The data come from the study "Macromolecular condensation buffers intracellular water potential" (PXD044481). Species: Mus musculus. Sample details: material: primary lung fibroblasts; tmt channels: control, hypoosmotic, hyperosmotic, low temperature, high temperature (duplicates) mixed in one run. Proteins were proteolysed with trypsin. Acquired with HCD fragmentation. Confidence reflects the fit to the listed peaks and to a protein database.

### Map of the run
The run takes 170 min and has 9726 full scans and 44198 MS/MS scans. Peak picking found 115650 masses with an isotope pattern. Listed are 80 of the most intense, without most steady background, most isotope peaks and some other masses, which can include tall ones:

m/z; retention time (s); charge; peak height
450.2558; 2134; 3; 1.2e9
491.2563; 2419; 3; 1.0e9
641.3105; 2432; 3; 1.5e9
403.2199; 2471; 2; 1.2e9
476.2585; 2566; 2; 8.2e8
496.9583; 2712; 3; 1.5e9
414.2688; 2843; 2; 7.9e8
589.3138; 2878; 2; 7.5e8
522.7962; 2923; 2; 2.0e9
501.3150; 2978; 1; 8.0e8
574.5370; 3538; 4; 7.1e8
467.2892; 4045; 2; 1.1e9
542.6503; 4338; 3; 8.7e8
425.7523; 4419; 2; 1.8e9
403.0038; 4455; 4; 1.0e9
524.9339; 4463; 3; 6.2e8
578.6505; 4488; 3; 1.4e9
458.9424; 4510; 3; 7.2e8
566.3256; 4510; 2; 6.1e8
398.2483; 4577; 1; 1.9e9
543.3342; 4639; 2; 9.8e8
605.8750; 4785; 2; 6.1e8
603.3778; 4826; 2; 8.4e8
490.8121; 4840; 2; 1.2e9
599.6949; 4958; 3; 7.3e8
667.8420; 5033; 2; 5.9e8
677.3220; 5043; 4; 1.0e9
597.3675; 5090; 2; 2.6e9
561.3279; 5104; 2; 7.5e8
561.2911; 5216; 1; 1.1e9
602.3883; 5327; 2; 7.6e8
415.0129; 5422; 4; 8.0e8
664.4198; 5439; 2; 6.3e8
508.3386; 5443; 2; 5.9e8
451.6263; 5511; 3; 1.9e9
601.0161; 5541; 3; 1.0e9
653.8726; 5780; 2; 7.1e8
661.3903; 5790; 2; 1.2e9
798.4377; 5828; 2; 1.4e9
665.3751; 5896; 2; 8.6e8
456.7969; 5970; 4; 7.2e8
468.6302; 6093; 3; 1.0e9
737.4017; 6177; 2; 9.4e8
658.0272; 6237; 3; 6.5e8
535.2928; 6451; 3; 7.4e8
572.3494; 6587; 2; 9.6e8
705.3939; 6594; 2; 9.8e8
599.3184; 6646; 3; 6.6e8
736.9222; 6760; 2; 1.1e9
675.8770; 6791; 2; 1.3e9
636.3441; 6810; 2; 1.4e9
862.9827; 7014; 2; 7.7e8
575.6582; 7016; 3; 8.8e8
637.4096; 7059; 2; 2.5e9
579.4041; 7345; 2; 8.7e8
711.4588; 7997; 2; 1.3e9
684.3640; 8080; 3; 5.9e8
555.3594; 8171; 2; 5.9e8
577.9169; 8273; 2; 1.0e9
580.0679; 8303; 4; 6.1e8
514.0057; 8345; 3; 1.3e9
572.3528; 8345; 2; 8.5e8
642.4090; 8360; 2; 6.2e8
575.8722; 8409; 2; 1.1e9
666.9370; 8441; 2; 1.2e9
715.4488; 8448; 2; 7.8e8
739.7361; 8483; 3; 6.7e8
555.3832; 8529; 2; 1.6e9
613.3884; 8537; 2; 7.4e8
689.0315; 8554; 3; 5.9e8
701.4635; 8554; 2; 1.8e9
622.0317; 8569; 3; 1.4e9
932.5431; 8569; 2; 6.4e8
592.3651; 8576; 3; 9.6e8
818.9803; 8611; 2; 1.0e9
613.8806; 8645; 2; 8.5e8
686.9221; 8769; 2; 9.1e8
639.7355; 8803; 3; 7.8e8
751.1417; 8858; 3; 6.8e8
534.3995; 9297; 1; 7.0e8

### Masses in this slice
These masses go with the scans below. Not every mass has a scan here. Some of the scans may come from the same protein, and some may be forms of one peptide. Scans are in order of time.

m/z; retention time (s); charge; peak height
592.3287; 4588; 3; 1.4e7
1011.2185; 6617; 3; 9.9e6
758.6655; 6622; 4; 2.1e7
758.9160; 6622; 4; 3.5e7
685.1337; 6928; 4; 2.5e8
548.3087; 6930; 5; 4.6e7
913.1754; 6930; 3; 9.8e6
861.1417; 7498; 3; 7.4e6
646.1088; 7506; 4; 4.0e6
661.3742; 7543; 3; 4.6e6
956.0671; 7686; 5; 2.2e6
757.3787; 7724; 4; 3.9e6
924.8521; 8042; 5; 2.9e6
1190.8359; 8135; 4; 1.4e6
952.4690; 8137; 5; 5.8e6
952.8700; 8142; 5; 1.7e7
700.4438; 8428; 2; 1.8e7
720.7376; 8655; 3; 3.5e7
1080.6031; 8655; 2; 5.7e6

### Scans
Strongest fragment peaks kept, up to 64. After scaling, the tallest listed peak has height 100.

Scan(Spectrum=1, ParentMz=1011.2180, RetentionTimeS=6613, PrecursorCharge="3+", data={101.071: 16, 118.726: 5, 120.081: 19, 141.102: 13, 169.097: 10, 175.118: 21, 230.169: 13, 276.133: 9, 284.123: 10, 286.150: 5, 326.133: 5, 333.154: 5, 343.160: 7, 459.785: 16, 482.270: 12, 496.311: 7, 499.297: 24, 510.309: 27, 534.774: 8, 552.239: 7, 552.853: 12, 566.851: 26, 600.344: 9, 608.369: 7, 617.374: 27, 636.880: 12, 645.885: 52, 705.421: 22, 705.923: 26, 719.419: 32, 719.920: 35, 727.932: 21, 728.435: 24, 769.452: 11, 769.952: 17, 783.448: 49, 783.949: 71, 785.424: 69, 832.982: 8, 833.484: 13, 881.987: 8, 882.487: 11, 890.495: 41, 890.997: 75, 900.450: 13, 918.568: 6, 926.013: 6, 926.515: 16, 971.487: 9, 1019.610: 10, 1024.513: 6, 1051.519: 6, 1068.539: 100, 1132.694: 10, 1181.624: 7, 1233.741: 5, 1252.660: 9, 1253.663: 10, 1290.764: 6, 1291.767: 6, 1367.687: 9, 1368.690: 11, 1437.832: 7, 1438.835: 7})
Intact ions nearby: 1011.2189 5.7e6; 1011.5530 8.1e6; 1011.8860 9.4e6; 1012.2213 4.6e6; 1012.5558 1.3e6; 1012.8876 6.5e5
Call: [+229.1629]-TK[+229.1629]TETITGFQVDAIPAN[+0.9840]GQTPVQR
ID confidence: 99%
Protein: Fibronectin (Fn1, P11276)
Assignments: y1 +R at 175.12, y4 +PVQ at 499.30, y5 +T at 600.34, y7 +GQ at 785.42, y8 +N[+0.9840] at 900.45, y9 +A at 971.49, y10 +P at 1068.54, y10²⁺ at 534.77, y11 +I at 1181.62, y12 +A at 1252.66, y13 +D at 1367.69, b4 at 918.57, b4²⁺ at 459.79, b5 +T at 1019.61, b5²⁺ at 510.31, b6 +I at 1132.69, b6²⁺ at 566.85, b7 +T at 1233.74, b7²⁺ at 617.37, b8 +G at 1290.76, b8²⁺ at 645.89, b9 +F at 1437.83, b9²⁺ at 719.42, b10²⁺ +Q at 783.45, b11²⁺ +V at 832.98, b12²⁺ +D at 890.50, b13²⁺ +A at 926.01, y2-NH3 at 286.15, y4-NH3 at 482.27, y10-NH3 at 1051.52, b7-H2O²⁺ at 608.37, b8-H2O²⁺ at 636.88, b12-NH3²⁺ at 881.99, int. PA-CO at 141.10, int. PA at 169.10, int. FQ at 276.13, int. PAN[+0.9840] at 284.12, int. GFQ at 333.15, int. QVD at 343.16, immonium Q at 101.07, immonium F at 120.08, intact tag at 230.17, b9²⁺ M+1 at 719.92, b10²⁺ M+1 at 783.95, b11²⁺ M+1 at 833.48, b12-NH3²⁺ M+1 at 882.49, b12²⁺ M+1 at 891.00, y12 M+1 at 1253.66, b8 M+1 at 1291.77, y13 M+1 at 1368.69, b9 M+1 at 1438.84

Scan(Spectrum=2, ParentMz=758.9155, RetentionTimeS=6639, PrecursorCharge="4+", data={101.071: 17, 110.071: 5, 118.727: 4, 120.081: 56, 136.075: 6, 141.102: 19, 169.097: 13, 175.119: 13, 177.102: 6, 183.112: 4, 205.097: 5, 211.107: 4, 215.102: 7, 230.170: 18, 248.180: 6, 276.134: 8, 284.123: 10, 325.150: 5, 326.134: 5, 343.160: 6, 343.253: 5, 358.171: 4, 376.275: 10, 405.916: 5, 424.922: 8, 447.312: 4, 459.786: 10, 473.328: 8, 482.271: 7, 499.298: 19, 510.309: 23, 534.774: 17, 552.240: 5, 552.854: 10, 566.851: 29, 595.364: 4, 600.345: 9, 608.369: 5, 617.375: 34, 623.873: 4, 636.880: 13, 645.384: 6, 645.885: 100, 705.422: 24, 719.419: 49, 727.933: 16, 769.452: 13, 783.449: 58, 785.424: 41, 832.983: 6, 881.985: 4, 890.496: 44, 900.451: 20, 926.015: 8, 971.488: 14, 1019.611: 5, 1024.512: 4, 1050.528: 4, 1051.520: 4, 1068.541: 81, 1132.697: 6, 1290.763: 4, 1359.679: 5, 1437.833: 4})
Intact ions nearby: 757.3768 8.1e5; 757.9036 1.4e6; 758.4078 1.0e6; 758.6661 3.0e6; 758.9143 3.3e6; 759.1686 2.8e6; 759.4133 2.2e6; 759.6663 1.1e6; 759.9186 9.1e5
Call: [+229.1629]-TK[+229.1629]TETITGFQVDAIPAN[+0.9840]GQTPVQR as its M+1 isotope
ID confidence: 90%
Protein: Fibronectin (Fn1, P11276)
Assignments: y1 +R at 175.12, y4 +PVQ at 499.30, y5 +T at 600.35, y7 +GQ at 785.42, y8 +N[+0.9840] at 900.45, y9 +A at 971.49, y10 +P at 1068.54, y10²⁺ at 534.77, b4²⁺ at 459.79, b5 +T at 1019.61, b5²⁺ at 510.31, b6 +I at 1132.70, b6²⁺ at 566.85, b7²⁺ +T at 617.38, b8 +G at 1290.76, b8²⁺ at 645.89, b9 +F at 1437.83, b9²⁺ at 719.42, b10²⁺ +Q at 783.45, b11²⁺ +V at 832.98, b12²⁺ +D at 890.50, b13²⁺ +A at 926.02, y4-NH3 at 482.27, y10-H2O at 1050.53, y10-NH3 at 1051.52, b7-H2O²⁺ at 608.37, b8-H2O²⁺ at 636.88, b12-NH3²⁺ at 881.99, int. PA-CO at 141.10, int. PA at 169.10, int. GF-CO at 177.10, int. GF at 205.10, int. VD at 215.10, int. FQ at 276.13, int. PAN[+0.9840] at 284.12, int. QVD at 343.16, immonium Q at 101.07, immonium F at 120.08, intact tag at 230.17

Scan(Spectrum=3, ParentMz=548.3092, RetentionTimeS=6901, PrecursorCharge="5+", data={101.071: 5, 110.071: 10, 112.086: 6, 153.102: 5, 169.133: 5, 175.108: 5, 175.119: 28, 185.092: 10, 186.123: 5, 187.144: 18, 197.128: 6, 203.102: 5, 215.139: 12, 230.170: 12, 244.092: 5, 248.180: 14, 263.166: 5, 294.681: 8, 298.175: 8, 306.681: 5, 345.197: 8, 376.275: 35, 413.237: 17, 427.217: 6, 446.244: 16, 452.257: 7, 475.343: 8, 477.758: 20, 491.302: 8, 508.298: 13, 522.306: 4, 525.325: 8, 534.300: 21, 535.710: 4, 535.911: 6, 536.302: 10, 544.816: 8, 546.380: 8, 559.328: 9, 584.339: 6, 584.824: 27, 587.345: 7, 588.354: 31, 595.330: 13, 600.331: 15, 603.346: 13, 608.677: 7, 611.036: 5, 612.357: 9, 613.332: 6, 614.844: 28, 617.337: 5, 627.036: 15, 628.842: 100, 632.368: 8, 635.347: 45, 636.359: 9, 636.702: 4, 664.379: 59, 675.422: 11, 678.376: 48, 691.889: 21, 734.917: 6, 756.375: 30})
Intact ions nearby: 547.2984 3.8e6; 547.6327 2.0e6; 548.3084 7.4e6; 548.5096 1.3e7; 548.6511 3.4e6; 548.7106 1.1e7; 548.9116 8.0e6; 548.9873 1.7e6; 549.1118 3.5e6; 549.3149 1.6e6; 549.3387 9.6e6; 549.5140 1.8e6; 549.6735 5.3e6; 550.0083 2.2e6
Call: [+229.1629]-DTLTSRPAQGVITTLENVSPPRR
ID confidence: 99%
Protein: Fibronectin (Fn1, P11276)
Assignments: y1 +R at 175.12, y4 +PPR at 525.33, y4²⁺ at 263.17, y5 +S at 612.36, y5²⁺ at 306.68, y7²⁺ +NV at 413.24, y8²⁺ +E at 477.76, y9²⁺ +L at 534.30, y10²⁺ +T at 584.82, y11²⁺ +T at 635.35, y12²⁺ +I at 691.89, y18³⁺ at 664.38, b1 +[+229.1629]-D at 345.20, b2 +T at 446.24, b3 +L at 559.33, b6²⁺ +TSR at 452.26, b8²⁺ +PA at 536.30, b9²⁺ +Q at 600.33, b10²⁺ +G at 628.84, b11²⁺ +V at 678.38, b12²⁺ +I at 734.92, y4-NH3 at 508.30, y5-NH3 at 595.33, int. TT-CO at 175.11, int. SP at 185.09, int. TL-CO at 187.14, int. TL-H2O at 197.13, int. TT at 203.10, int. TL at 215.14, int. EN at 244.09, immonium Q at 101.07, immonium R-NH3 at 112.09, intact tag at 230.17

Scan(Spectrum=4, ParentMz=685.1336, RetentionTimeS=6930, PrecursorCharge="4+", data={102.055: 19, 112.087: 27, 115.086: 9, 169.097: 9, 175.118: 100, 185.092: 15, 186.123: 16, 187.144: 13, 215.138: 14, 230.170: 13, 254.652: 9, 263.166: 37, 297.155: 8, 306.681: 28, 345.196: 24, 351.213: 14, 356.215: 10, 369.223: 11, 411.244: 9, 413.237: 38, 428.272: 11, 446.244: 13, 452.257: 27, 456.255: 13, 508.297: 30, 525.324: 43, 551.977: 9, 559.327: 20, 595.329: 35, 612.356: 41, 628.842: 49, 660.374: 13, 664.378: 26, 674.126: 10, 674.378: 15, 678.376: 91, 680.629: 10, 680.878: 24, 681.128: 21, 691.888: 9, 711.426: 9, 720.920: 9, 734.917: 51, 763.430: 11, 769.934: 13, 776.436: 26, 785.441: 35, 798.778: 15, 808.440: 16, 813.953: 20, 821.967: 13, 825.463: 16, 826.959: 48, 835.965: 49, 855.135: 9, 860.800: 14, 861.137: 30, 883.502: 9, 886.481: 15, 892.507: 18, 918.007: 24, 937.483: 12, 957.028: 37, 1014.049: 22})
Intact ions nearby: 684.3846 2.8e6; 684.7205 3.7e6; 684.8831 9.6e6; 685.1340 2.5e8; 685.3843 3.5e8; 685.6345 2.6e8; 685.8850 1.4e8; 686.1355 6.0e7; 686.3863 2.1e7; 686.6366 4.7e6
Same neutral mass as scan 3, at another charge and at about the same time. The peaks in common include that scan's y1, y4, y4²⁺, y5, y5²⁺, y7²⁺, y12²⁺ and y18³⁺.
Call: [+229.1629]-DTLTSRPAQGVITTLENVSPPRR
ID confidence: 99%
Protein: Fibronectin (Fn1, P11276)
Assignments: y1 +R at 175.12, y3 +PR at 428.27, y4 +P at 525.32, y4²⁺ at 263.17, y5 +S at 612.36, y5²⁺ at 306.68, y6 +V at 711.43, y6²⁺ at 356.22, y7 +N at 825.46, y7²⁺ at 413.24, y12²⁺ at 691.89, y14²⁺ +GV at 769.93, y17²⁺ +PAQ at 918.01, y18³⁺ +R at 664.38, b1 +[+229.1629]-D at 345.20, b2 +T at 446.24, b3 +L at 559.33, b4 +T at 660.37, b6²⁺ +SR at 452.26, b10²⁺ at 628.84, b11²⁺ +V at 678.38, b12²⁺ +I at 734.92, b13²⁺ +T at 785.44, b14²⁺ +T at 835.97, b15²⁺ +L at 892.51, b16²⁺ +E at 957.03, b17²⁺ +N at 1014.05, b22³⁺ at 855.14, y3-NH3 at 411.24, y4-NH3 at 508.30, y4-NH3²⁺ at 254.65, y5-NH3 at 595.33, y7-NH3 at 808.44, y8-NH3 at 937.48, b6-NH3 at 886.48, b13-H2O²⁺ at 776.44, b14-H2O²⁺ at 826.96, b15-H2O²⁺ at 883.50, parent-H2O⁴⁺ at 680.63, parent-NH3⁴⁺ at 680.88, int. PA at 169.10, int. SP at 185.09, int. TL-CO at 187.14, int. TL at 215.14, int. PAQ at 297.16, int. PPR at 351.21, immonium E at 102.06, immonium R-NH3 at 112.09, intact tag at 230.17, parent-NH3⁴⁺ M+1 at 681.13

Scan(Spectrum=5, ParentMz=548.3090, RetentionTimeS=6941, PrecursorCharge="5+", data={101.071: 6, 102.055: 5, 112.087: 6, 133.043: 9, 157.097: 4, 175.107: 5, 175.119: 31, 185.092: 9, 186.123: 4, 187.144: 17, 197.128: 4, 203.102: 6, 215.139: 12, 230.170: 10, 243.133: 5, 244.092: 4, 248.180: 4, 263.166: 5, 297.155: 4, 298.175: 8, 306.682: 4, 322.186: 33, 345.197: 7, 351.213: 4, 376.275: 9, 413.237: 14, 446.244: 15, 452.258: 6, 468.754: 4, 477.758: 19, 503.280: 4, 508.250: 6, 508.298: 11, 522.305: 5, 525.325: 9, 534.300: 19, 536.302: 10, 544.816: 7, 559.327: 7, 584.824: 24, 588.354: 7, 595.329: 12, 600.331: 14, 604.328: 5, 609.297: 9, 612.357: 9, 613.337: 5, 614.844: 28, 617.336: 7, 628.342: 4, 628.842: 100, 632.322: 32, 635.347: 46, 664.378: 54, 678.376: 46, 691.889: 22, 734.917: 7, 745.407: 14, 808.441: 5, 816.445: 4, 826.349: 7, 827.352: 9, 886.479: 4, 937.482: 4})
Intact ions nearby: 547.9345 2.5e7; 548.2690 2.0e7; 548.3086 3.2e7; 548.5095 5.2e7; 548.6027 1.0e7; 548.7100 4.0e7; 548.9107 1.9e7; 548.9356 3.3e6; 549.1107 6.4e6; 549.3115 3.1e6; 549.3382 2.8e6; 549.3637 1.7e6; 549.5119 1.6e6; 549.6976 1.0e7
Same precursor as scan 3. The peaks in common include scan 3's y5²⁺, y7²⁺, y8²⁺, y9²⁺, y10²⁺, y11²⁺, y12²⁺ and y18³⁺.
Call: [+229.1629]-DTLTSRPAQGVITTLENVSPPRR
ID confidence: 99%
Protein: Fibronectin (Fn1, P11276)
Assignments: y1 +R at 175.12, y4 +PPR at 525.33, y4²⁺ at 263.17, y5 +S at 612.36, y5²⁺ at 306.68, y7²⁺ +NV at 413.24, y8²⁺ +E at 477.76, y9²⁺ +L at 534.30, y10²⁺ +T at 584.82, y11²⁺ +T at 635.35, y12²⁺ +I at 691.89, y18³⁺ at 664.38, b1 +[+229.1629]-D at 345.20, b2 +T at 446.24, b3 +L at 559.33, b6²⁺ +TSR at 452.26, b8²⁺ +PA at 536.30, b9²⁺ +Q at 600.33, b10²⁺ +G at 628.84, b11²⁺ +V at 678.38, b12²⁺ +I at 734.92, y4-NH3 at 508.30, y5-NH3 at 595.33, y7-NH3 at 808.44, y8-NH3 at 937.48, y8-H2O²⁺ at 468.75, b6-NH3 at 886.48, int. GV at 157.10, int. TT-CO at 175.11, int. SP at 185.09, int. TL-CO at 187.14, int. TL-H2O at 197.13, int. TT at 203.10, int. TL at 215.14, int. LE at 243.13, int. EN at 244.09, int. PAQ at 297.16, int. PPR at 351.21, immonium Q at 101.07, immonium E at 102.06, immonium R-NH3 at 112.09, intact tag at 230.17

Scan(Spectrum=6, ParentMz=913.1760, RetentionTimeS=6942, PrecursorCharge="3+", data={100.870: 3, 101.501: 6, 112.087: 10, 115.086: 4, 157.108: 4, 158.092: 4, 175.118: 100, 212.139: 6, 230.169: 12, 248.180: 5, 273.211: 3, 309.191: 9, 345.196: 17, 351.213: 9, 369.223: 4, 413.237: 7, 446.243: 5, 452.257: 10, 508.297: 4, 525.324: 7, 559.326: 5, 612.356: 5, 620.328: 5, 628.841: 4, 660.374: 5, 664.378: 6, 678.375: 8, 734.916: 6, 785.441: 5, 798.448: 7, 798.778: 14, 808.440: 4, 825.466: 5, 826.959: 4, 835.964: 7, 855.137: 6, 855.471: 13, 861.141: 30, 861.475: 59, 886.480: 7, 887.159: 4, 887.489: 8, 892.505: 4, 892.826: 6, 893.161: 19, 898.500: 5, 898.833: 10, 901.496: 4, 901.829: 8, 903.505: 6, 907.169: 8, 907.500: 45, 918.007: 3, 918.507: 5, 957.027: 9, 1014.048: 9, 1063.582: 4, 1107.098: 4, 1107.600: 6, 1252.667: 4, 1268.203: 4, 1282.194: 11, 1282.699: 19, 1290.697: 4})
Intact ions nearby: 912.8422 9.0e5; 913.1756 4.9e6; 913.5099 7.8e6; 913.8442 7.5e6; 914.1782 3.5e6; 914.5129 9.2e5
Same neutral mass as scan 4, in a different charge state and at about the same time. Shared peaks include that scan's b16²⁺, b17²⁺, y1, y4, y5, y7, y7²⁺ and y17²⁺.
Call: [+229.1629]-DTLTSRPAQGVITTLENVSPPRR
ID confidence: 99%
Protein: Fibronectin (Fn1, P11276)
Assignments: y1 +R at 175.12, y4 +PPR at 525.32, y5 +S at 612.36, y7 +NV at 825.47, y7²⁺ at 413.24, y17²⁺ at 918.01, y22³⁺ at 798.45, b1 +[+229.1629]-D at 345.20, b2 +T at 446.24, b3 +L at 559.33, b4 +T at 660.37, b6 +SR at 903.51, b6²⁺ at 452.26, b10²⁺ at 628.84, b11²⁺ +V at 678.38, b12²⁺ +I at 734.92, b13²⁺ +T at 785.44, b14²⁺ +T at 835.96, b15²⁺ +L at 892.51, b16²⁺ +E at 957.03, b17²⁺ +N at 1014.05, b18²⁺ +V at 1063.58, b19²⁺ +S at 1107.10, b22²⁺ +PPR at 1282.19, y1-H2O at 157.11, y1-NH3 at 158.09, y4-NH3 at 508.30, y7-NH3 at 808.44, y11-NH3 at 1252.67, b6-NH3 at 886.48, b10-NH3²⁺ at 620.33, b14-H2O²⁺ at 826.96, parent-H2O³⁺ at 907.17, parent-NH3³⁺ at 907.50, int. PPR at 351.21, immonium R-NH3 at 112.09, intact tag at 230.17, y22³⁺ M+1 at 798.78, b6-NH3 M+1 at 887.49, y17²⁺ M+1 at 918.51, b19²⁺ M+1 at 1107.60, b22²⁺ M+1 at 1282.70

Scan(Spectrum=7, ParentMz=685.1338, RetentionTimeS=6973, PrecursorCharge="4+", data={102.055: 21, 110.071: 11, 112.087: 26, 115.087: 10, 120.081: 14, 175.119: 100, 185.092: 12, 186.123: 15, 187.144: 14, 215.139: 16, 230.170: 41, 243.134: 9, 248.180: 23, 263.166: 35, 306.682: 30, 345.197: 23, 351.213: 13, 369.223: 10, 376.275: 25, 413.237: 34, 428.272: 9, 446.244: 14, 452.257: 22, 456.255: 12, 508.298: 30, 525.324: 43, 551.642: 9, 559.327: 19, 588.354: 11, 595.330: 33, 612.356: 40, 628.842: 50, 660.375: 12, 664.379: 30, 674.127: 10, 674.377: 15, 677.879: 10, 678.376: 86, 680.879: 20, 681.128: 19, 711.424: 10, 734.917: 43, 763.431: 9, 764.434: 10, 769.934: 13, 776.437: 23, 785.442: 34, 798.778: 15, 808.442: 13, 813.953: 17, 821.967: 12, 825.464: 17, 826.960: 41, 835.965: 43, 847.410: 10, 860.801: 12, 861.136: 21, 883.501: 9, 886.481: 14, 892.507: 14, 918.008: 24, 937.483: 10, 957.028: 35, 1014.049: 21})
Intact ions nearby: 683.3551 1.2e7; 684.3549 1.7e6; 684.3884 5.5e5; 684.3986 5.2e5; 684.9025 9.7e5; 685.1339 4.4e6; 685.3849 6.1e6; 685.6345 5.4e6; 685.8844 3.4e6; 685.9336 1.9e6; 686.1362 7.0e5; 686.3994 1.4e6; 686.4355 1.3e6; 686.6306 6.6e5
Same neutral mass as scan 6, at another charge. Shared peaks include scan 6's b16²⁺, b17²⁺, y1, y4, y5, y7, y7²⁺ and y17²⁺.
Call: [+229.1629]-DTLTSRPAQGVITTLENVSPPRR
ID confidence: 99%
Protein: Fibronectin (Fn1, P11276)
Assignments: y1 +R at 175.12, y3 +PR at 428.27, y4 +P at 525.32, y4²⁺ at 263.17, y5 +S at 612.36, y5²⁺ at 306.68, y6 +V at 711.42, y7 +N at 825.46, y7²⁺ at 413.24, y14²⁺ at 769.93, y17²⁺ +PAQ at 918.01, y18³⁺ +R at 664.38, b1 +[+229.1629]-D at 345.20, b2 +T at 446.24, b3 +L at 559.33, b4 +T at 660.38, b6²⁺ +SR at 452.26, b10²⁺ at 628.84, b11²⁺ +V at 678.38, b12²⁺ +I at 734.92, b13²⁺ +T at 785.44, b14²⁺ +T at 835.97, b15²⁺ +L at 892.51, b16²⁺ +E at 957.03, b17²⁺ +N at 1014.05, y4-NH3 at 508.30, y5-NH3 at 595.33, y7-NH3 at 808.44, y8-NH3 at 937.48, b6-NH3 at 886.48, b13-H2O²⁺ at 776.44, b14-H2O²⁺ at 826.96, b15-H2O²⁺ at 883.50, parent-NH3⁴⁺ at 680.88, int. SP at 185.09, int. TL-CO at 187.14, int. TL at 215.14, int. LE at 243.13, int. PPR at 351.21, immonium E at 102.06, immonium R-NH3 at 112.09, intact tag at 230.17, parent-NH3⁴⁺ M+1 at 681.13

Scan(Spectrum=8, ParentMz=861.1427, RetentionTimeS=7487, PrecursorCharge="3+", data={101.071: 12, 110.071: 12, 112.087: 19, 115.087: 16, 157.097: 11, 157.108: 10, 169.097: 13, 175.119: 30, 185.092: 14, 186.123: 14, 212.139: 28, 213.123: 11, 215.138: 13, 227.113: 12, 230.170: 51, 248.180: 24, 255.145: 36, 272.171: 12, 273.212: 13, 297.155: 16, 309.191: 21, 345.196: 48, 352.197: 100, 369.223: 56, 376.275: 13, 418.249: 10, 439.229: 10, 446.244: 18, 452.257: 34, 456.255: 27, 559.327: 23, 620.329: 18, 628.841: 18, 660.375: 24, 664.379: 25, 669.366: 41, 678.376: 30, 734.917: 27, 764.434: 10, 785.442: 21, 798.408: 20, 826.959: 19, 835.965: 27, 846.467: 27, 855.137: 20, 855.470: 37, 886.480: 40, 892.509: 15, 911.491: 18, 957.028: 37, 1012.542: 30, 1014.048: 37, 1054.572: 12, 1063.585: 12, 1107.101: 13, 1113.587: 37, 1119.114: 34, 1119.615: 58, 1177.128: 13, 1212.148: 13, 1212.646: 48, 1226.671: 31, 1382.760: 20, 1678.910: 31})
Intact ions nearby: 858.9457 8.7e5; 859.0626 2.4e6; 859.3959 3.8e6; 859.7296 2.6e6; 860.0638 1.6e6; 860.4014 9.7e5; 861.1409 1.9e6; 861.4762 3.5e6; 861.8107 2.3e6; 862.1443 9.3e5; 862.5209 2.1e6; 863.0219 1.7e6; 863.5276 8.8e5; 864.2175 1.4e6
Against scan 4, this peptide measures about 156.10 Da lighter. Recurring here: scan 4's b11²⁺, b12²⁺, b13²⁺, b14²⁺, b15²⁺, b16²⁺, b17²⁺ and y1. Shifted by that mass: scan 4's y3 to 272.17 (y2 here), y4 to 369.22 (y3 here), y5 to 456.26 (y4 here), y7 to 669.37 (y6 here).
Call: [+229.1629]-DTLTSRPAQGVITTLENVSPPR
ID confidence: 99%
Protein: Fibronectin (Fn1, P11276)
Assignments: y1 +R at 175.12, y2 +P at 272.17, y3 +P at 369.22, y4 +S at 456.26, y6 +NV at 669.37, y7 +E at 798.41, y8 +L at 911.49, y9 +T at 1012.54, y10 +T at 1113.59, y11 +I at 1226.67, y13 +GV at 1382.76, y16 +PAQ at 1678.91, y21²⁺ at 1119.11, b1 +[+229.1629]-D at 345.20, b2 +T at 446.24, b3 +L at 559.33, b4 +T at 660.38, b6²⁺ +SR at 452.26, b10²⁺ at 628.84, b11²⁺ +V at 678.38, b12²⁺ +I at 734.92, b13²⁺ +T at 785.44, b14²⁺ +T at 835.97, b15²⁺ +L at 892.51, b16²⁺ +E at 957.03, b17²⁺ +N at 1014.05, b18²⁺ +V at 1063.59, b19²⁺ +S at 1107.10, y1-H2O at 157.11, y2-NH3 at 255.15, y3-NH3 at 352.20, y4-NH3 at 439.23, b6-NH3 at 886.48, b8-NH3 at 1054.57, b10-NH3²⁺ at 620.33, b14-H2O²⁺ at 826.96, a2 at 418.25, parent-H2O³⁺ at 855.14, parent-NH3³⁺ at 855.47, int. GV at 157.10, int. PA at 169.10, int. SP at 185.09, int. TL at 215.14, int. PAQ at 297.16, immonium Q at 101.07, immonium R-NH3 at 112.09, intact tag at 230.17, y21²⁺ M+1 at 1119.62

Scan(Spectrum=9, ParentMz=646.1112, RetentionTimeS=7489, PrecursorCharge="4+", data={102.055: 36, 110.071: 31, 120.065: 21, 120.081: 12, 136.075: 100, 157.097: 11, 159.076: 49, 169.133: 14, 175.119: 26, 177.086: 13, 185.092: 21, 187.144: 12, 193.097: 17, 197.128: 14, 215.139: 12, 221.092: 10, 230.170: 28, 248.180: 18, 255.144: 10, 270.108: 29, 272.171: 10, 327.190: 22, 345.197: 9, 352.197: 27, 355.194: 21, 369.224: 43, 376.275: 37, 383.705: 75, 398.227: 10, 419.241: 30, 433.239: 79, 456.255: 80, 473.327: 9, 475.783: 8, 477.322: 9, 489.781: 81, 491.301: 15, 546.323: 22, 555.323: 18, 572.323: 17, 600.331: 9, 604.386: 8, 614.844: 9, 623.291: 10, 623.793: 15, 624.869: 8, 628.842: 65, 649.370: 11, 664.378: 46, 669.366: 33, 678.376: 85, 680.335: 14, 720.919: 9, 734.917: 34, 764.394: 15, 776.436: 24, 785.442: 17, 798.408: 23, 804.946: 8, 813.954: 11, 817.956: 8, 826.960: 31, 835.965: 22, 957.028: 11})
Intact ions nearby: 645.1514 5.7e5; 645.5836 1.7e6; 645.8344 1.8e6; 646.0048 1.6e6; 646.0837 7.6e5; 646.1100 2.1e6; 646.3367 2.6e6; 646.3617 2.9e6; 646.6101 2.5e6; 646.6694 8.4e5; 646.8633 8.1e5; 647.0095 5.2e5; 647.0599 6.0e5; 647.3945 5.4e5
The same neutral mass as scan 8, in a different charge state and at about the same time. The peaks in common include scan 8's b14²⁺, b16²⁺, y1, y2, y3, y4, y6 and y7.
Call: [+229.1629]-DTLTSRPAQGVITTLENVSPPR
ID confidence: 99%
Protein: Fibronectin (Fn1, P11276)
Assignments: y1 +R at 175.12, y2 +P at 272.17, y3 +P at 369.22, y4 +S at 456.26, y5 +V at 555.32, y6 +N at 669.37, y7 +E at 798.41, b1 +[+229.1629]-D at 345.20, b9²⁺ at 600.33, b10²⁺ +G at 628.84, b11²⁺ +V at 678.38, b12²⁺ +I at 734.92, b13²⁺ +T at 785.44, b14²⁺ +T at 835.97, b16²⁺ +LE at 957.03, y2-NH3 at 255.14, y3-NH3 at 352.20, b13-H2O²⁺ at 776.44, b14-H2O²⁺ at 826.96, immonium E at 102.06, intact tag at 230.17

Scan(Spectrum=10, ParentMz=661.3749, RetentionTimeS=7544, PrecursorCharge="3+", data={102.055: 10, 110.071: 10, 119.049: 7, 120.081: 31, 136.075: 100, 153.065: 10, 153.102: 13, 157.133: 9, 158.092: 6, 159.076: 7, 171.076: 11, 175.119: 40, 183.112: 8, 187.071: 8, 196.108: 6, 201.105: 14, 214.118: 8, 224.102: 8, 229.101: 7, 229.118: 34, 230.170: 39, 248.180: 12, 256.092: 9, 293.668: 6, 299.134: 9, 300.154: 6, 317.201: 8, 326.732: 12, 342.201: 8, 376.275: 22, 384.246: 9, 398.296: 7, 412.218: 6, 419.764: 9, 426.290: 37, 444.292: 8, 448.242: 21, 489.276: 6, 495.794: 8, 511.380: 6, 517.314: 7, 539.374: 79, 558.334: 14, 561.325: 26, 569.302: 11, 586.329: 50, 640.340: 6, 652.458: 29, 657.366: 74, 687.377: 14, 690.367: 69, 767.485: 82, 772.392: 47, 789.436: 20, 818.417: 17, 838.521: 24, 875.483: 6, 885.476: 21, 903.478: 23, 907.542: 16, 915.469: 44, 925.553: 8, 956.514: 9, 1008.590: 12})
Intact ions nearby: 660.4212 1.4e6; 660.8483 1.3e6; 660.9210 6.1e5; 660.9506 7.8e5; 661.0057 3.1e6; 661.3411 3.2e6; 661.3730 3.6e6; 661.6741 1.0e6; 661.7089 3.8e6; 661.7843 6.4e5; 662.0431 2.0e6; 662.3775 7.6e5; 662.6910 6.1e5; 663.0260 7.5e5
Call: [+229.1629]-PVIIDASTAIDAPSNLR
ID confidence: 99%
Protein: Fibronectin (Fn1, P11276)
Assignments: y1 +R at 175.12, y4 +SNL at 489.28, y5 +P at 586.33, y5²⁺ at 293.67, y6 +A at 657.37, y7 +D at 772.39, y8 +I at 885.48, y9 +A at 956.51, b2 +[+229.1629]-PV at 426.29, b3 +I at 539.37, b4 +I at 652.46, b5 +D at 767.49, b6 +A at 838.52, b7 +S at 925.55, y1-NH3 at 158.09, y5-NH3 at 569.30, y6-NH3 at 640.34, b7-H2O at 907.54, b8-H2O at 1008.59, a2 at 398.30, a3 at 511.38, int. AS at 159.08, int. DA at 187.07, int. ID at 229.12, int. PSN at 299.13, int. IDA at 300.15, int. IID at 342.20, int. PSNL at 412.22, intact tag at 230.17

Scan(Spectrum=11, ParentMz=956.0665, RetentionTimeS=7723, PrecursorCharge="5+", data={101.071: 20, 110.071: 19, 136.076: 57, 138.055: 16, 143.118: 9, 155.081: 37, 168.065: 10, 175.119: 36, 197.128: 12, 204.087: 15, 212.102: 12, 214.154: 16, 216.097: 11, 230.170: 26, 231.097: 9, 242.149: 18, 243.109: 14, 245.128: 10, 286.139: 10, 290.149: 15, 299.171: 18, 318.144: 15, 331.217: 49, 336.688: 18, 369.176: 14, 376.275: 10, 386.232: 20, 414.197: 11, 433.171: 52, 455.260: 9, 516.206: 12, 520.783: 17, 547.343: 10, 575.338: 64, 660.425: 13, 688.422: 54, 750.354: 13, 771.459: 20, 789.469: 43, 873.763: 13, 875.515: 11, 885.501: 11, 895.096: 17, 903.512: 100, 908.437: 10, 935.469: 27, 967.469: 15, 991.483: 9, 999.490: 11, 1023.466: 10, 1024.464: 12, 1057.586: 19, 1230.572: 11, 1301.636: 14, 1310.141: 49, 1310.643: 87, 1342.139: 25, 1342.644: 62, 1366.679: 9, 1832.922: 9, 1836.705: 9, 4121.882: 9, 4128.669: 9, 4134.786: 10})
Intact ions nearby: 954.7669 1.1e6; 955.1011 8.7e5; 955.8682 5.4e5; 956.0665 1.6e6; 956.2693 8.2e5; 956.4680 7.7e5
Call: [+229.1629]-TPFITNPGYDTEN[+0.9840]GIQLPGTTHQQPSVGQQM[+15.9949]IFEEHGFRR as its M+2 isotope
ID confidence: 75%
Next best: something unlisted, probability 25%
Protein: Fibronectin (Fn1, P11276), if the peptide is right
Assignments: y1 +R at 175.12, y5²⁺ at 336.69, y16²⁺ at 967.47, y23²⁺ at 1342.14, y23³⁺ at 895.10, b1 +[+229.1629]-T at 331.22, b3 +PF at 575.34, b4 +I at 688.42, b5 +T at 789.47, b6 +N at 903.51, b8 +PG at 1057.59, y16-CH4SO²⁺ at 935.47, y23-CH4SO²⁺ at 1310.14, b5-H2O at 771.46, b6-H2O at 885.50, a3 at 547.34, a4 at 660.43, a6 at 875.52, int. PG at 155.08, int. NP at 212.10, int. IQ-CO at 214.15, int. TN at 216.10, int. TE at 231.10, int. IQ at 242.15, int. PF at 245.13, int. N[+0.9840]GI at 286.14, int. GIQ at 299.17, int. PGY at 318.14, int. N[+0.9840]GIQ at 414.20, int. PGYD at 433.17, immonium Q at 101.07, immonium H at 110.07, immonium Y at 136.08, intact tag at 230.17, y23-CH4SO²⁺ M+1 at 1310.64, y23²⁺ M+1 at 1342.64

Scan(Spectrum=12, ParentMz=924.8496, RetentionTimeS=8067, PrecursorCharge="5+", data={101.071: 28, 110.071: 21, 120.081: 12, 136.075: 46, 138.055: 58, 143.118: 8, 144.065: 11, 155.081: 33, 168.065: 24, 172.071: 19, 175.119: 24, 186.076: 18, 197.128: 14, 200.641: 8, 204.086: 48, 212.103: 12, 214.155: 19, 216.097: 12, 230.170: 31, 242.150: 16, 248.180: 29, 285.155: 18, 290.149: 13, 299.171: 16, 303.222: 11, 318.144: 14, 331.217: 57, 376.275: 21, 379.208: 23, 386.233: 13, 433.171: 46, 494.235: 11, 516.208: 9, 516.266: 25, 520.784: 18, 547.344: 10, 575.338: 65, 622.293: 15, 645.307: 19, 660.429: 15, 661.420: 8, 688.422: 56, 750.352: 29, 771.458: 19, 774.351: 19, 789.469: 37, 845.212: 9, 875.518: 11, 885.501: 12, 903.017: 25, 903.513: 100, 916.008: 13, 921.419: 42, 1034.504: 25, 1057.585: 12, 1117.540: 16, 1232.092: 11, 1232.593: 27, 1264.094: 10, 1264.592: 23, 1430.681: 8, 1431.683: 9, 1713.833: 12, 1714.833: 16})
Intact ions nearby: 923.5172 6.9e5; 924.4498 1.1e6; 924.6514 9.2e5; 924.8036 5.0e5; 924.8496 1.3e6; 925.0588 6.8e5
Call: [+229.1629]-TPFITNPGYDTEN[+0.9840]GIQLPGTTHQQPSVGQQM[+15.9949]IFEEHGFR as its M+2 isotope
ID confidence: 45%
Next best: [+229.1629]-TPFITNPGYDTENGIQLP[+15.9949]GTTHQQPSVGQQMIFEEHGFR as its M+3 isotope, probability 25%; [+229.1629]-TPFITNPGYDTENGIQLPGTTHQQPSVGQQM[+15.9949]IFEEHGFR as its M+3 isotope, probability 5%; something unlisted, probability 25%
Protein: Fibronectin (Fn1, P11276), if the peptide is right
Assignments for the leading candidate: y1 +R at 175.12, y3 +GF at 379.21, y4 +H at 516.27, y5 +E at 645.31, y6 +E at 774.35, y7 +F at 921.42, y8 +I at 1034.50, y22²⁺ at 1264.09, b1 +[+229.1629]-T at 331.22, b3 +PF at 575.34, b4 +I at 688.42, b5 +T at 789.47, b6 +N at 903.51, b8 +PG at 1057.59, y9-CH4SO at 1117.54, y12-CH4SO at 1430.68, y15-CH4SO at 1713.83, y22-CH4SO²⁺ at 1232.09, b5-H2O at 771.46, b6-H2O at 885.50, a1 at 303.22, a3 at 547.34, a4 at 660.43, a6 at 875.52, int. PG at 155.08, int. NP at 212.10, int. IQ-CO at 214.16, int. TN at 216.10, int. IQ at 242.15, int. VGQ at 285.16, int. GIQ at 299.17, int. PGY at 318.14, int. PGYD at 433.17, int. PGTTH at 494.24, int. PGTTHQ at 622.29, immonium Q at 101.07, immonium H at 110.07, immonium F at 120.08, immonium Y at 136.08, intact tag at 230.17, y22-CH4SO²⁺ M+1 at 1232.59, y22²⁺ M+1 at 1264.59, y12-CH4SO M+1 at 1431.68, y15-CH4SO M+1 at 1714.83

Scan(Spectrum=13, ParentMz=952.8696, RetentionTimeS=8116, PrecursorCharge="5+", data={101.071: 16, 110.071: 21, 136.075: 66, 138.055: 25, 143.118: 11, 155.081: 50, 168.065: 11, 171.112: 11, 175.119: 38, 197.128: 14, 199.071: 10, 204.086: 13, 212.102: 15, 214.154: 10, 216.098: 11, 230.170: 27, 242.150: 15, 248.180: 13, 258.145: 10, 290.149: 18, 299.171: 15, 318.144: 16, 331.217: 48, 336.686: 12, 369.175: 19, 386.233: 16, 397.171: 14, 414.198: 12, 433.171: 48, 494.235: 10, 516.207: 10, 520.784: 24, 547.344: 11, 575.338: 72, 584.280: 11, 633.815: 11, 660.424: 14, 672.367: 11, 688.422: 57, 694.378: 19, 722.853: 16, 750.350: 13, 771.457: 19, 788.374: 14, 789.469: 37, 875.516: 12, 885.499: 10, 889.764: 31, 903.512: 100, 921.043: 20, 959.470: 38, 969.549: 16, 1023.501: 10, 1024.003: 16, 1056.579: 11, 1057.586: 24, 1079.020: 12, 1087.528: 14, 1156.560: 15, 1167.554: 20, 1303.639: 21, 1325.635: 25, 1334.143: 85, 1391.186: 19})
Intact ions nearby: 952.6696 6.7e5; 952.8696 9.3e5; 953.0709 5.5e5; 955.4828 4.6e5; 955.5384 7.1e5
Call: [+229.1629]-TPFITNPGYDTEN[+0.9840]GIQLPGTTHQQPSVGQQMIFEEHGFRR as its M+2 isotope
ID confidence: 80%
Next best: something unlisted, probability 20%
Protein: Fibronectin (Fn1, P11276), if the peptide is right
Assignments: y1 +R at 175.12, y5 at 672.37, y5²⁺ at 336.69, y16²⁺ at 959.47, y17²⁺ +Q at 1023.50, y18²⁺ +Q at 1087.53, y23²⁺ at 1334.14, y23³⁺ at 889.76, b1 +[+229.1629]-T at 331.22, b3 +PF at 575.34, b4 +I at 688.42, b5 +T at 789.47, b6 +N at 903.51, b8 +PG at 1057.59, y10-H2O at 1303.64, y18-NH3²⁺ at 1079.02, y23-NH3²⁺ at 1325.64, b5-H2O at 771.46, b6-H2O at 885.50, a3 at 547.34, a4 at 660.42, a6 at 875.52, int. GI-CO at 143.12, int. PG at 155.08, int. GI at 171.11, int. NP at 212.10, int. IQ-CO at 214.15, int. TN at 216.10, int. IQ at 242.15, int. GIQ at 299.17, int. PGY at 318.14, int. N[+0.9840]GIQ at 414.20, int. PGYD at 433.17, int. PGTTH at 494.24, immonium Q at 101.07, immonium H at 110.07, immonium Y at 136.08, intact tag at 230.17, y17²⁺ M+1 at 1024.00

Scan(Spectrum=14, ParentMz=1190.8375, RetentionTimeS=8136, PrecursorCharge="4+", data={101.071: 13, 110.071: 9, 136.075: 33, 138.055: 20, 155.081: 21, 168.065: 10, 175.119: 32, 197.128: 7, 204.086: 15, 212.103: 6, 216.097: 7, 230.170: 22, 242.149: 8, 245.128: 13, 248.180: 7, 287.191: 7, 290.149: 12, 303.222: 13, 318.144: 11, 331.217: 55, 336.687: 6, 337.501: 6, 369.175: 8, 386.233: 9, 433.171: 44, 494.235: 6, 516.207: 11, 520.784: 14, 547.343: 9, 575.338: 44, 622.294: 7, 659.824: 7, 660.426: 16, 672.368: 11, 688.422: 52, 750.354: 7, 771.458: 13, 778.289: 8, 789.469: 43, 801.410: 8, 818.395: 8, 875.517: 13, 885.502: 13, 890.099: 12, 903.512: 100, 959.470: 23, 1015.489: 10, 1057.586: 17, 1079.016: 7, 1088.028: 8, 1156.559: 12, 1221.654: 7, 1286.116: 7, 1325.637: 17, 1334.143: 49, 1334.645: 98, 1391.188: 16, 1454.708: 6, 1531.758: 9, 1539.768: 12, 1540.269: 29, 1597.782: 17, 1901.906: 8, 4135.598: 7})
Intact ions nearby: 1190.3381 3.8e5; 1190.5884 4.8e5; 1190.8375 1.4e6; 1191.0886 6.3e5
Call: [+229.1629]-TPFITNPGYDTEN[+0.9840]GIQLPGTTHQQPSVGQQMIFEEHGFRR as its M+2 isotope
ID confidence: 50%
Next best: [+229.1629]-TPFITNPGYDTENGIQLPGTTHQQ[+0.9840]PSVGQQMIFEEHGFRR as its M+2 isotope, probability 10%; [+229.1629]-TPFITNPGYDTENGIQLPGTTHQQPSVGQQMIFEEHGFRR as its M+3 isotope, probability 10%; [+229.1629]-TPFITNPGYDTENGIQLPGTTHQ[+0.9840]QPSVGQQMIFEEHGFRR as its M+2 isotope, probability 10%; something unlisted, probability 20%
Protein: Fibronectin (Fn1, P11276), if the peptide is right
Assignments for the leading candidate: y1 +R at 175.12, y5 at 672.37, y5²⁺ at 336.69, y6 +E at 801.41, y16²⁺ at 959.47, y23²⁺ at 1334.14, y25²⁺ +QL at 1454.71, y27²⁺ +GI at 1539.77, b1 +[+229.1629]-T at 331.22, b3 +PF at 575.34, b4 +I at 688.42, b5 +T at 789.47, b6 +N at 903.51, b8 +PG at 1057.59, y18-NH3²⁺ at 1079.02, y23-NH3²⁺ at 1325.64, b5-H2O at 771.46, b6-H2O at 885.50, a1 at 303.22, a3 at 547.34, a4 at 660.43, a6 at 875.52, int. PG at 155.08, int. NP at 212.10, int. TN at 216.10, int. IQ at 242.15, int. PF at 245.13, int. PGY at 318.14, int. PGYD at 433.17, int. PGTTH at 494.24, int. PGTTHQ at 622.29, immonium Q at 101.07, immonium H at 110.07, immonium Y at 136.08, intact tag at 230.17, y23²⁺ M+1 at 1334.65, y27²⁺ M+1 at 1540.27

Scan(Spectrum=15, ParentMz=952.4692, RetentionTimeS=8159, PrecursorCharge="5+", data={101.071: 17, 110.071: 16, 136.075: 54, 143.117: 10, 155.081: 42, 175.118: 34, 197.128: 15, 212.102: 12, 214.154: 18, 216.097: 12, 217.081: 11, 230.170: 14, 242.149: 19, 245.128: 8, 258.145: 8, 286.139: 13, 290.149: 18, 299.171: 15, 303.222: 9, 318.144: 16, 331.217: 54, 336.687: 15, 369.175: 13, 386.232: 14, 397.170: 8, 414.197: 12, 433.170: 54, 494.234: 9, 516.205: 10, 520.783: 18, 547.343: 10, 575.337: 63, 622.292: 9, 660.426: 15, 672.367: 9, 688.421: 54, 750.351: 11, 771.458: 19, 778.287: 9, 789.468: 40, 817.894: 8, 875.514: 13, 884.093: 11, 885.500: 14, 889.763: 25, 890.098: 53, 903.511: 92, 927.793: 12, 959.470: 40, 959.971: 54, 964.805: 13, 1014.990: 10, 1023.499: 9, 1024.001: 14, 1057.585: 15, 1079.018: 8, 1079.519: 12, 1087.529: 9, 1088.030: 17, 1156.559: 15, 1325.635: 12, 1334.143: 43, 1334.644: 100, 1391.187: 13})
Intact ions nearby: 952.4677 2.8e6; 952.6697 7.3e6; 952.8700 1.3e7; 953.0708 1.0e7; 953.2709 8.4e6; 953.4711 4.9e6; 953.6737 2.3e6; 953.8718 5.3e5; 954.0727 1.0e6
Call: [+229.1629]-TPFITNPGYDTEN[+0.9840]GIQLPGTTHQQPSVGQQMIFEEHGFRR
ID confidence: 70%
Next best: [+229.1629]-TPFITNPGYDTENGIQLPGTTHQQPSVGQQMIFEEHGFRR as its M+1 isotope, probability 10%; something unlisted, probability 20%
Protein: Fibronectin (Fn1, P11276), if the peptide is right
Assignments for the leading candidate: y1 +R at 175.12, y5 at 672.37, y5²⁺ at 336.69, y13²⁺ at 817.89, y16²⁺ +PSV at 959.47, y17²⁺ +Q at 1023.50, y18²⁺ +Q at 1087.53, y23²⁺ at 1334.14, y23³⁺ at 889.76, b1 +[+229.1629]-T at 331.22, b3 +PF at 575.34, b4 +I at 688.42, b5 +T at 789.47, b6 +N at 903.51, b8 +PG at 1057.59, y17-NH3²⁺ at 1014.99, y18-NH3²⁺ at 1079.02, y23-NH3²⁺ at 1325.64, b5-H2O at 771.46, b6-H2O at 885.50, a1 at 303.22, a3 at 547.34, a4 at 660.43, a6 at 875.51, int. PG at 155.08, int. NP at 212.10, int. IQ-CO at 214.15, int. TN at 216.10, int. DT at 217.08, int. IQ at 242.15, int. PF at 245.13, int. N[+0.9840]GI at 286.14, int. GIQ at 299.17, int. PGY at 318.14, int. N[+0.9840]GIQ at 414.20, int. PGYD at 433.17, int. PGTTH at 494.23, int. PGTTHQ at 622.29, immonium Q at 101.07, immonium H at 110.07, immonium Y at 136.08, intact tag at 230.17, y23³⁺ M+1 at 890.10, y16²⁺ M+1 at 959.97, y17²⁺ M+1 at 1024.00, y18-NH3²⁺ M+1 at 1079.52, y18²⁺ M+1 at 1088.03, y23²⁺ M+1 at 1334.64

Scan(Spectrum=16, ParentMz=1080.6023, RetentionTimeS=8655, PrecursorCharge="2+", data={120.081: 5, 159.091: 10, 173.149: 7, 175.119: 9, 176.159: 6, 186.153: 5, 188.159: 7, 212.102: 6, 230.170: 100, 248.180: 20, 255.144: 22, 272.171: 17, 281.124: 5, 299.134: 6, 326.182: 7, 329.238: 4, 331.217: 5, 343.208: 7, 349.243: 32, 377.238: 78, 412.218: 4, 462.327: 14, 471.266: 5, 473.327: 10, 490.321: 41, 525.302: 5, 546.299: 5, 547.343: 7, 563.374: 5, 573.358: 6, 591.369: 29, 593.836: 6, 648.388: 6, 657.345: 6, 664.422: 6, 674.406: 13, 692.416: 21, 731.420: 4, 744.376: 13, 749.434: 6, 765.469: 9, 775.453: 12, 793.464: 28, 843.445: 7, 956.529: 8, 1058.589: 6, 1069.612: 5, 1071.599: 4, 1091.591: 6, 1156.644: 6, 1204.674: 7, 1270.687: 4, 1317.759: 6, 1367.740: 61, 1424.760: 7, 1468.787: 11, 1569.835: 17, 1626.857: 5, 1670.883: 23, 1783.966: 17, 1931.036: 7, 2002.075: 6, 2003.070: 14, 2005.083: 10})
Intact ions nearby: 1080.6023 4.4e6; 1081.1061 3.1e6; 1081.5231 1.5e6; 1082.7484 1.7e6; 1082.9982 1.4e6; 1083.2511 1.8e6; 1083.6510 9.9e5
Call: [+229.1629]-FLTTTPNSLLVSWQAPR
ID confidence: 99%
Protein: Fibronectin (Fn1, P11276)
Assignments: y1 +R at 175.12, y2 +P at 272.17, y3 +A at 343.21, y4 +Q at 471.27, y5 +W at 657.35, y6 +S at 744.38, y7 +V at 843.45, y8 +L at 956.53, y9 +L at 1069.61, y10 +S at 1156.64, y11 +N at 1270.69, y12 +P at 1367.74, y13 +T at 1468.79, y14 +T at 1569.84, y15 +T at 1670.88, y16 +L at 1783.97, b1 +[+229.1629]-F at 377.24, b2 +L at 490.32, b3 +T at 591.37, b4 +T at 692.42, b5 +T at 793.46, b8 +PNS at 1091.59, b9 +L at 1204.67, b10 +L at 1317.76, y2-NH3 at 255.14, y3-NH3 at 326.18, b3-H2O at 573.36, b4-H2O at 674.41, b5-H2O at 775.45, a1 at 349.24, a2 at 462.33, a3 at 563.37, a4 at 664.42, a5 at 765.47, parent-H2O²⁺ at 1071.60, int. PN at 212.10, int. PNS-H2O at 281.12, int. PNS at 299.13, int. PNSL at 412.22, int. PNSLL at 525.30, immonium F at 120.08, immonium W at 159.09, intact tag at 230.17

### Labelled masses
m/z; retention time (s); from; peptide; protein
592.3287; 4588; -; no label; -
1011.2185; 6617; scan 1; [+229.1629]-TK[+229.1629]TETITGFQVDAIPAN[+0.9840]GQTPVQR; Fn1
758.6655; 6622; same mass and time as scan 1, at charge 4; [+229.1629]-TK[+229.1629]TETITGFQVDAIPAN[+0.9840]GQTPVQR; Fn1
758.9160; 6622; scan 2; [+229.1629]-TK[+229.1629]TETITGFQVDAIPAN[+0.9840]GQTPVQR as its M+1 isotope; Fn1
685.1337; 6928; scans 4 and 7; [+229.1629]-DTLTSRPAQGVITTLENVSPPRR; Fn1
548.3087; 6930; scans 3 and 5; [+229.1629]-DTLTSRPAQGVITTLENVSPPRR; Fn1
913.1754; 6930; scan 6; [+229.1629]-DTLTSRPAQGVITTLENVSPPRR; Fn1
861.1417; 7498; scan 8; [+229.1629]-DTLTSRPAQGVITTLENVSPPR; Fn1
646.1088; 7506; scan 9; [+229.1629]-DTLTSRPAQGVITTLENVSPPR; Fn1
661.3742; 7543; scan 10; [+229.1629]-PVIIDASTAIDAPSNLR; Fn1
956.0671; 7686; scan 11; [+229.1629]-TPFITNPGYDTEN[+0.9840]GIQLPGTTHQQPSVGQQM[+15.9949]IFEEHGFRR as its M+2 isotope (uncertain); Fn1, if the peptide is right
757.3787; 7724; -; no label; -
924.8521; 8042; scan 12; [+229.1629]-TPFITNPGYDTEN[+0.9840]GIQLPGTTHQQPSVGQQM[+15.9949]IFEEHGFR as its M+2 isotope (only a guess); Fn1, if the peptide is right
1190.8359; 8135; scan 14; [+229.1629]-TPFITNPGYDTEN[+0.9840]GIQLPGTTHQQPSVGQQMIFEEHGFRR as its M+2 isotope (uncertain); Fn1, if the peptide is right
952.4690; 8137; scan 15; [+229.1629]-TPFITNPGYDTEN[+0.9840]GIQLPGTTHQQPSVGQQMIFEEHGFRR (uncertain); Fn1, if the peptide is right
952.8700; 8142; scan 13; [+229.1629]-TPFITNPGYDTEN[+0.9840]GIQLPGTTHQQPSVGQQMIFEEHGFRR as its M+2 isotope (uncertain); Fn1, if the peptide is right
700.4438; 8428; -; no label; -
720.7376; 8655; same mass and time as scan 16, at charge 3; [+229.1629]-FLTTTPNSLLVSWQAPR; Fn1
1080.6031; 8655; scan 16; [+229.1629]-FLTTTPNSLLVSWQAPR; Fn1

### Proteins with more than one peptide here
- Scans 1, 2, 3, 4, 5, 6, 7, 8, 9, 10 and 16: 5 peptides of Fibronectin (Fn1, P11276). These scans cover residues 1887-1909, 1926-1949 and 1984-2017 of its 2477 residues. Scans 11, 12, 13, 14 and 15 may belong here too.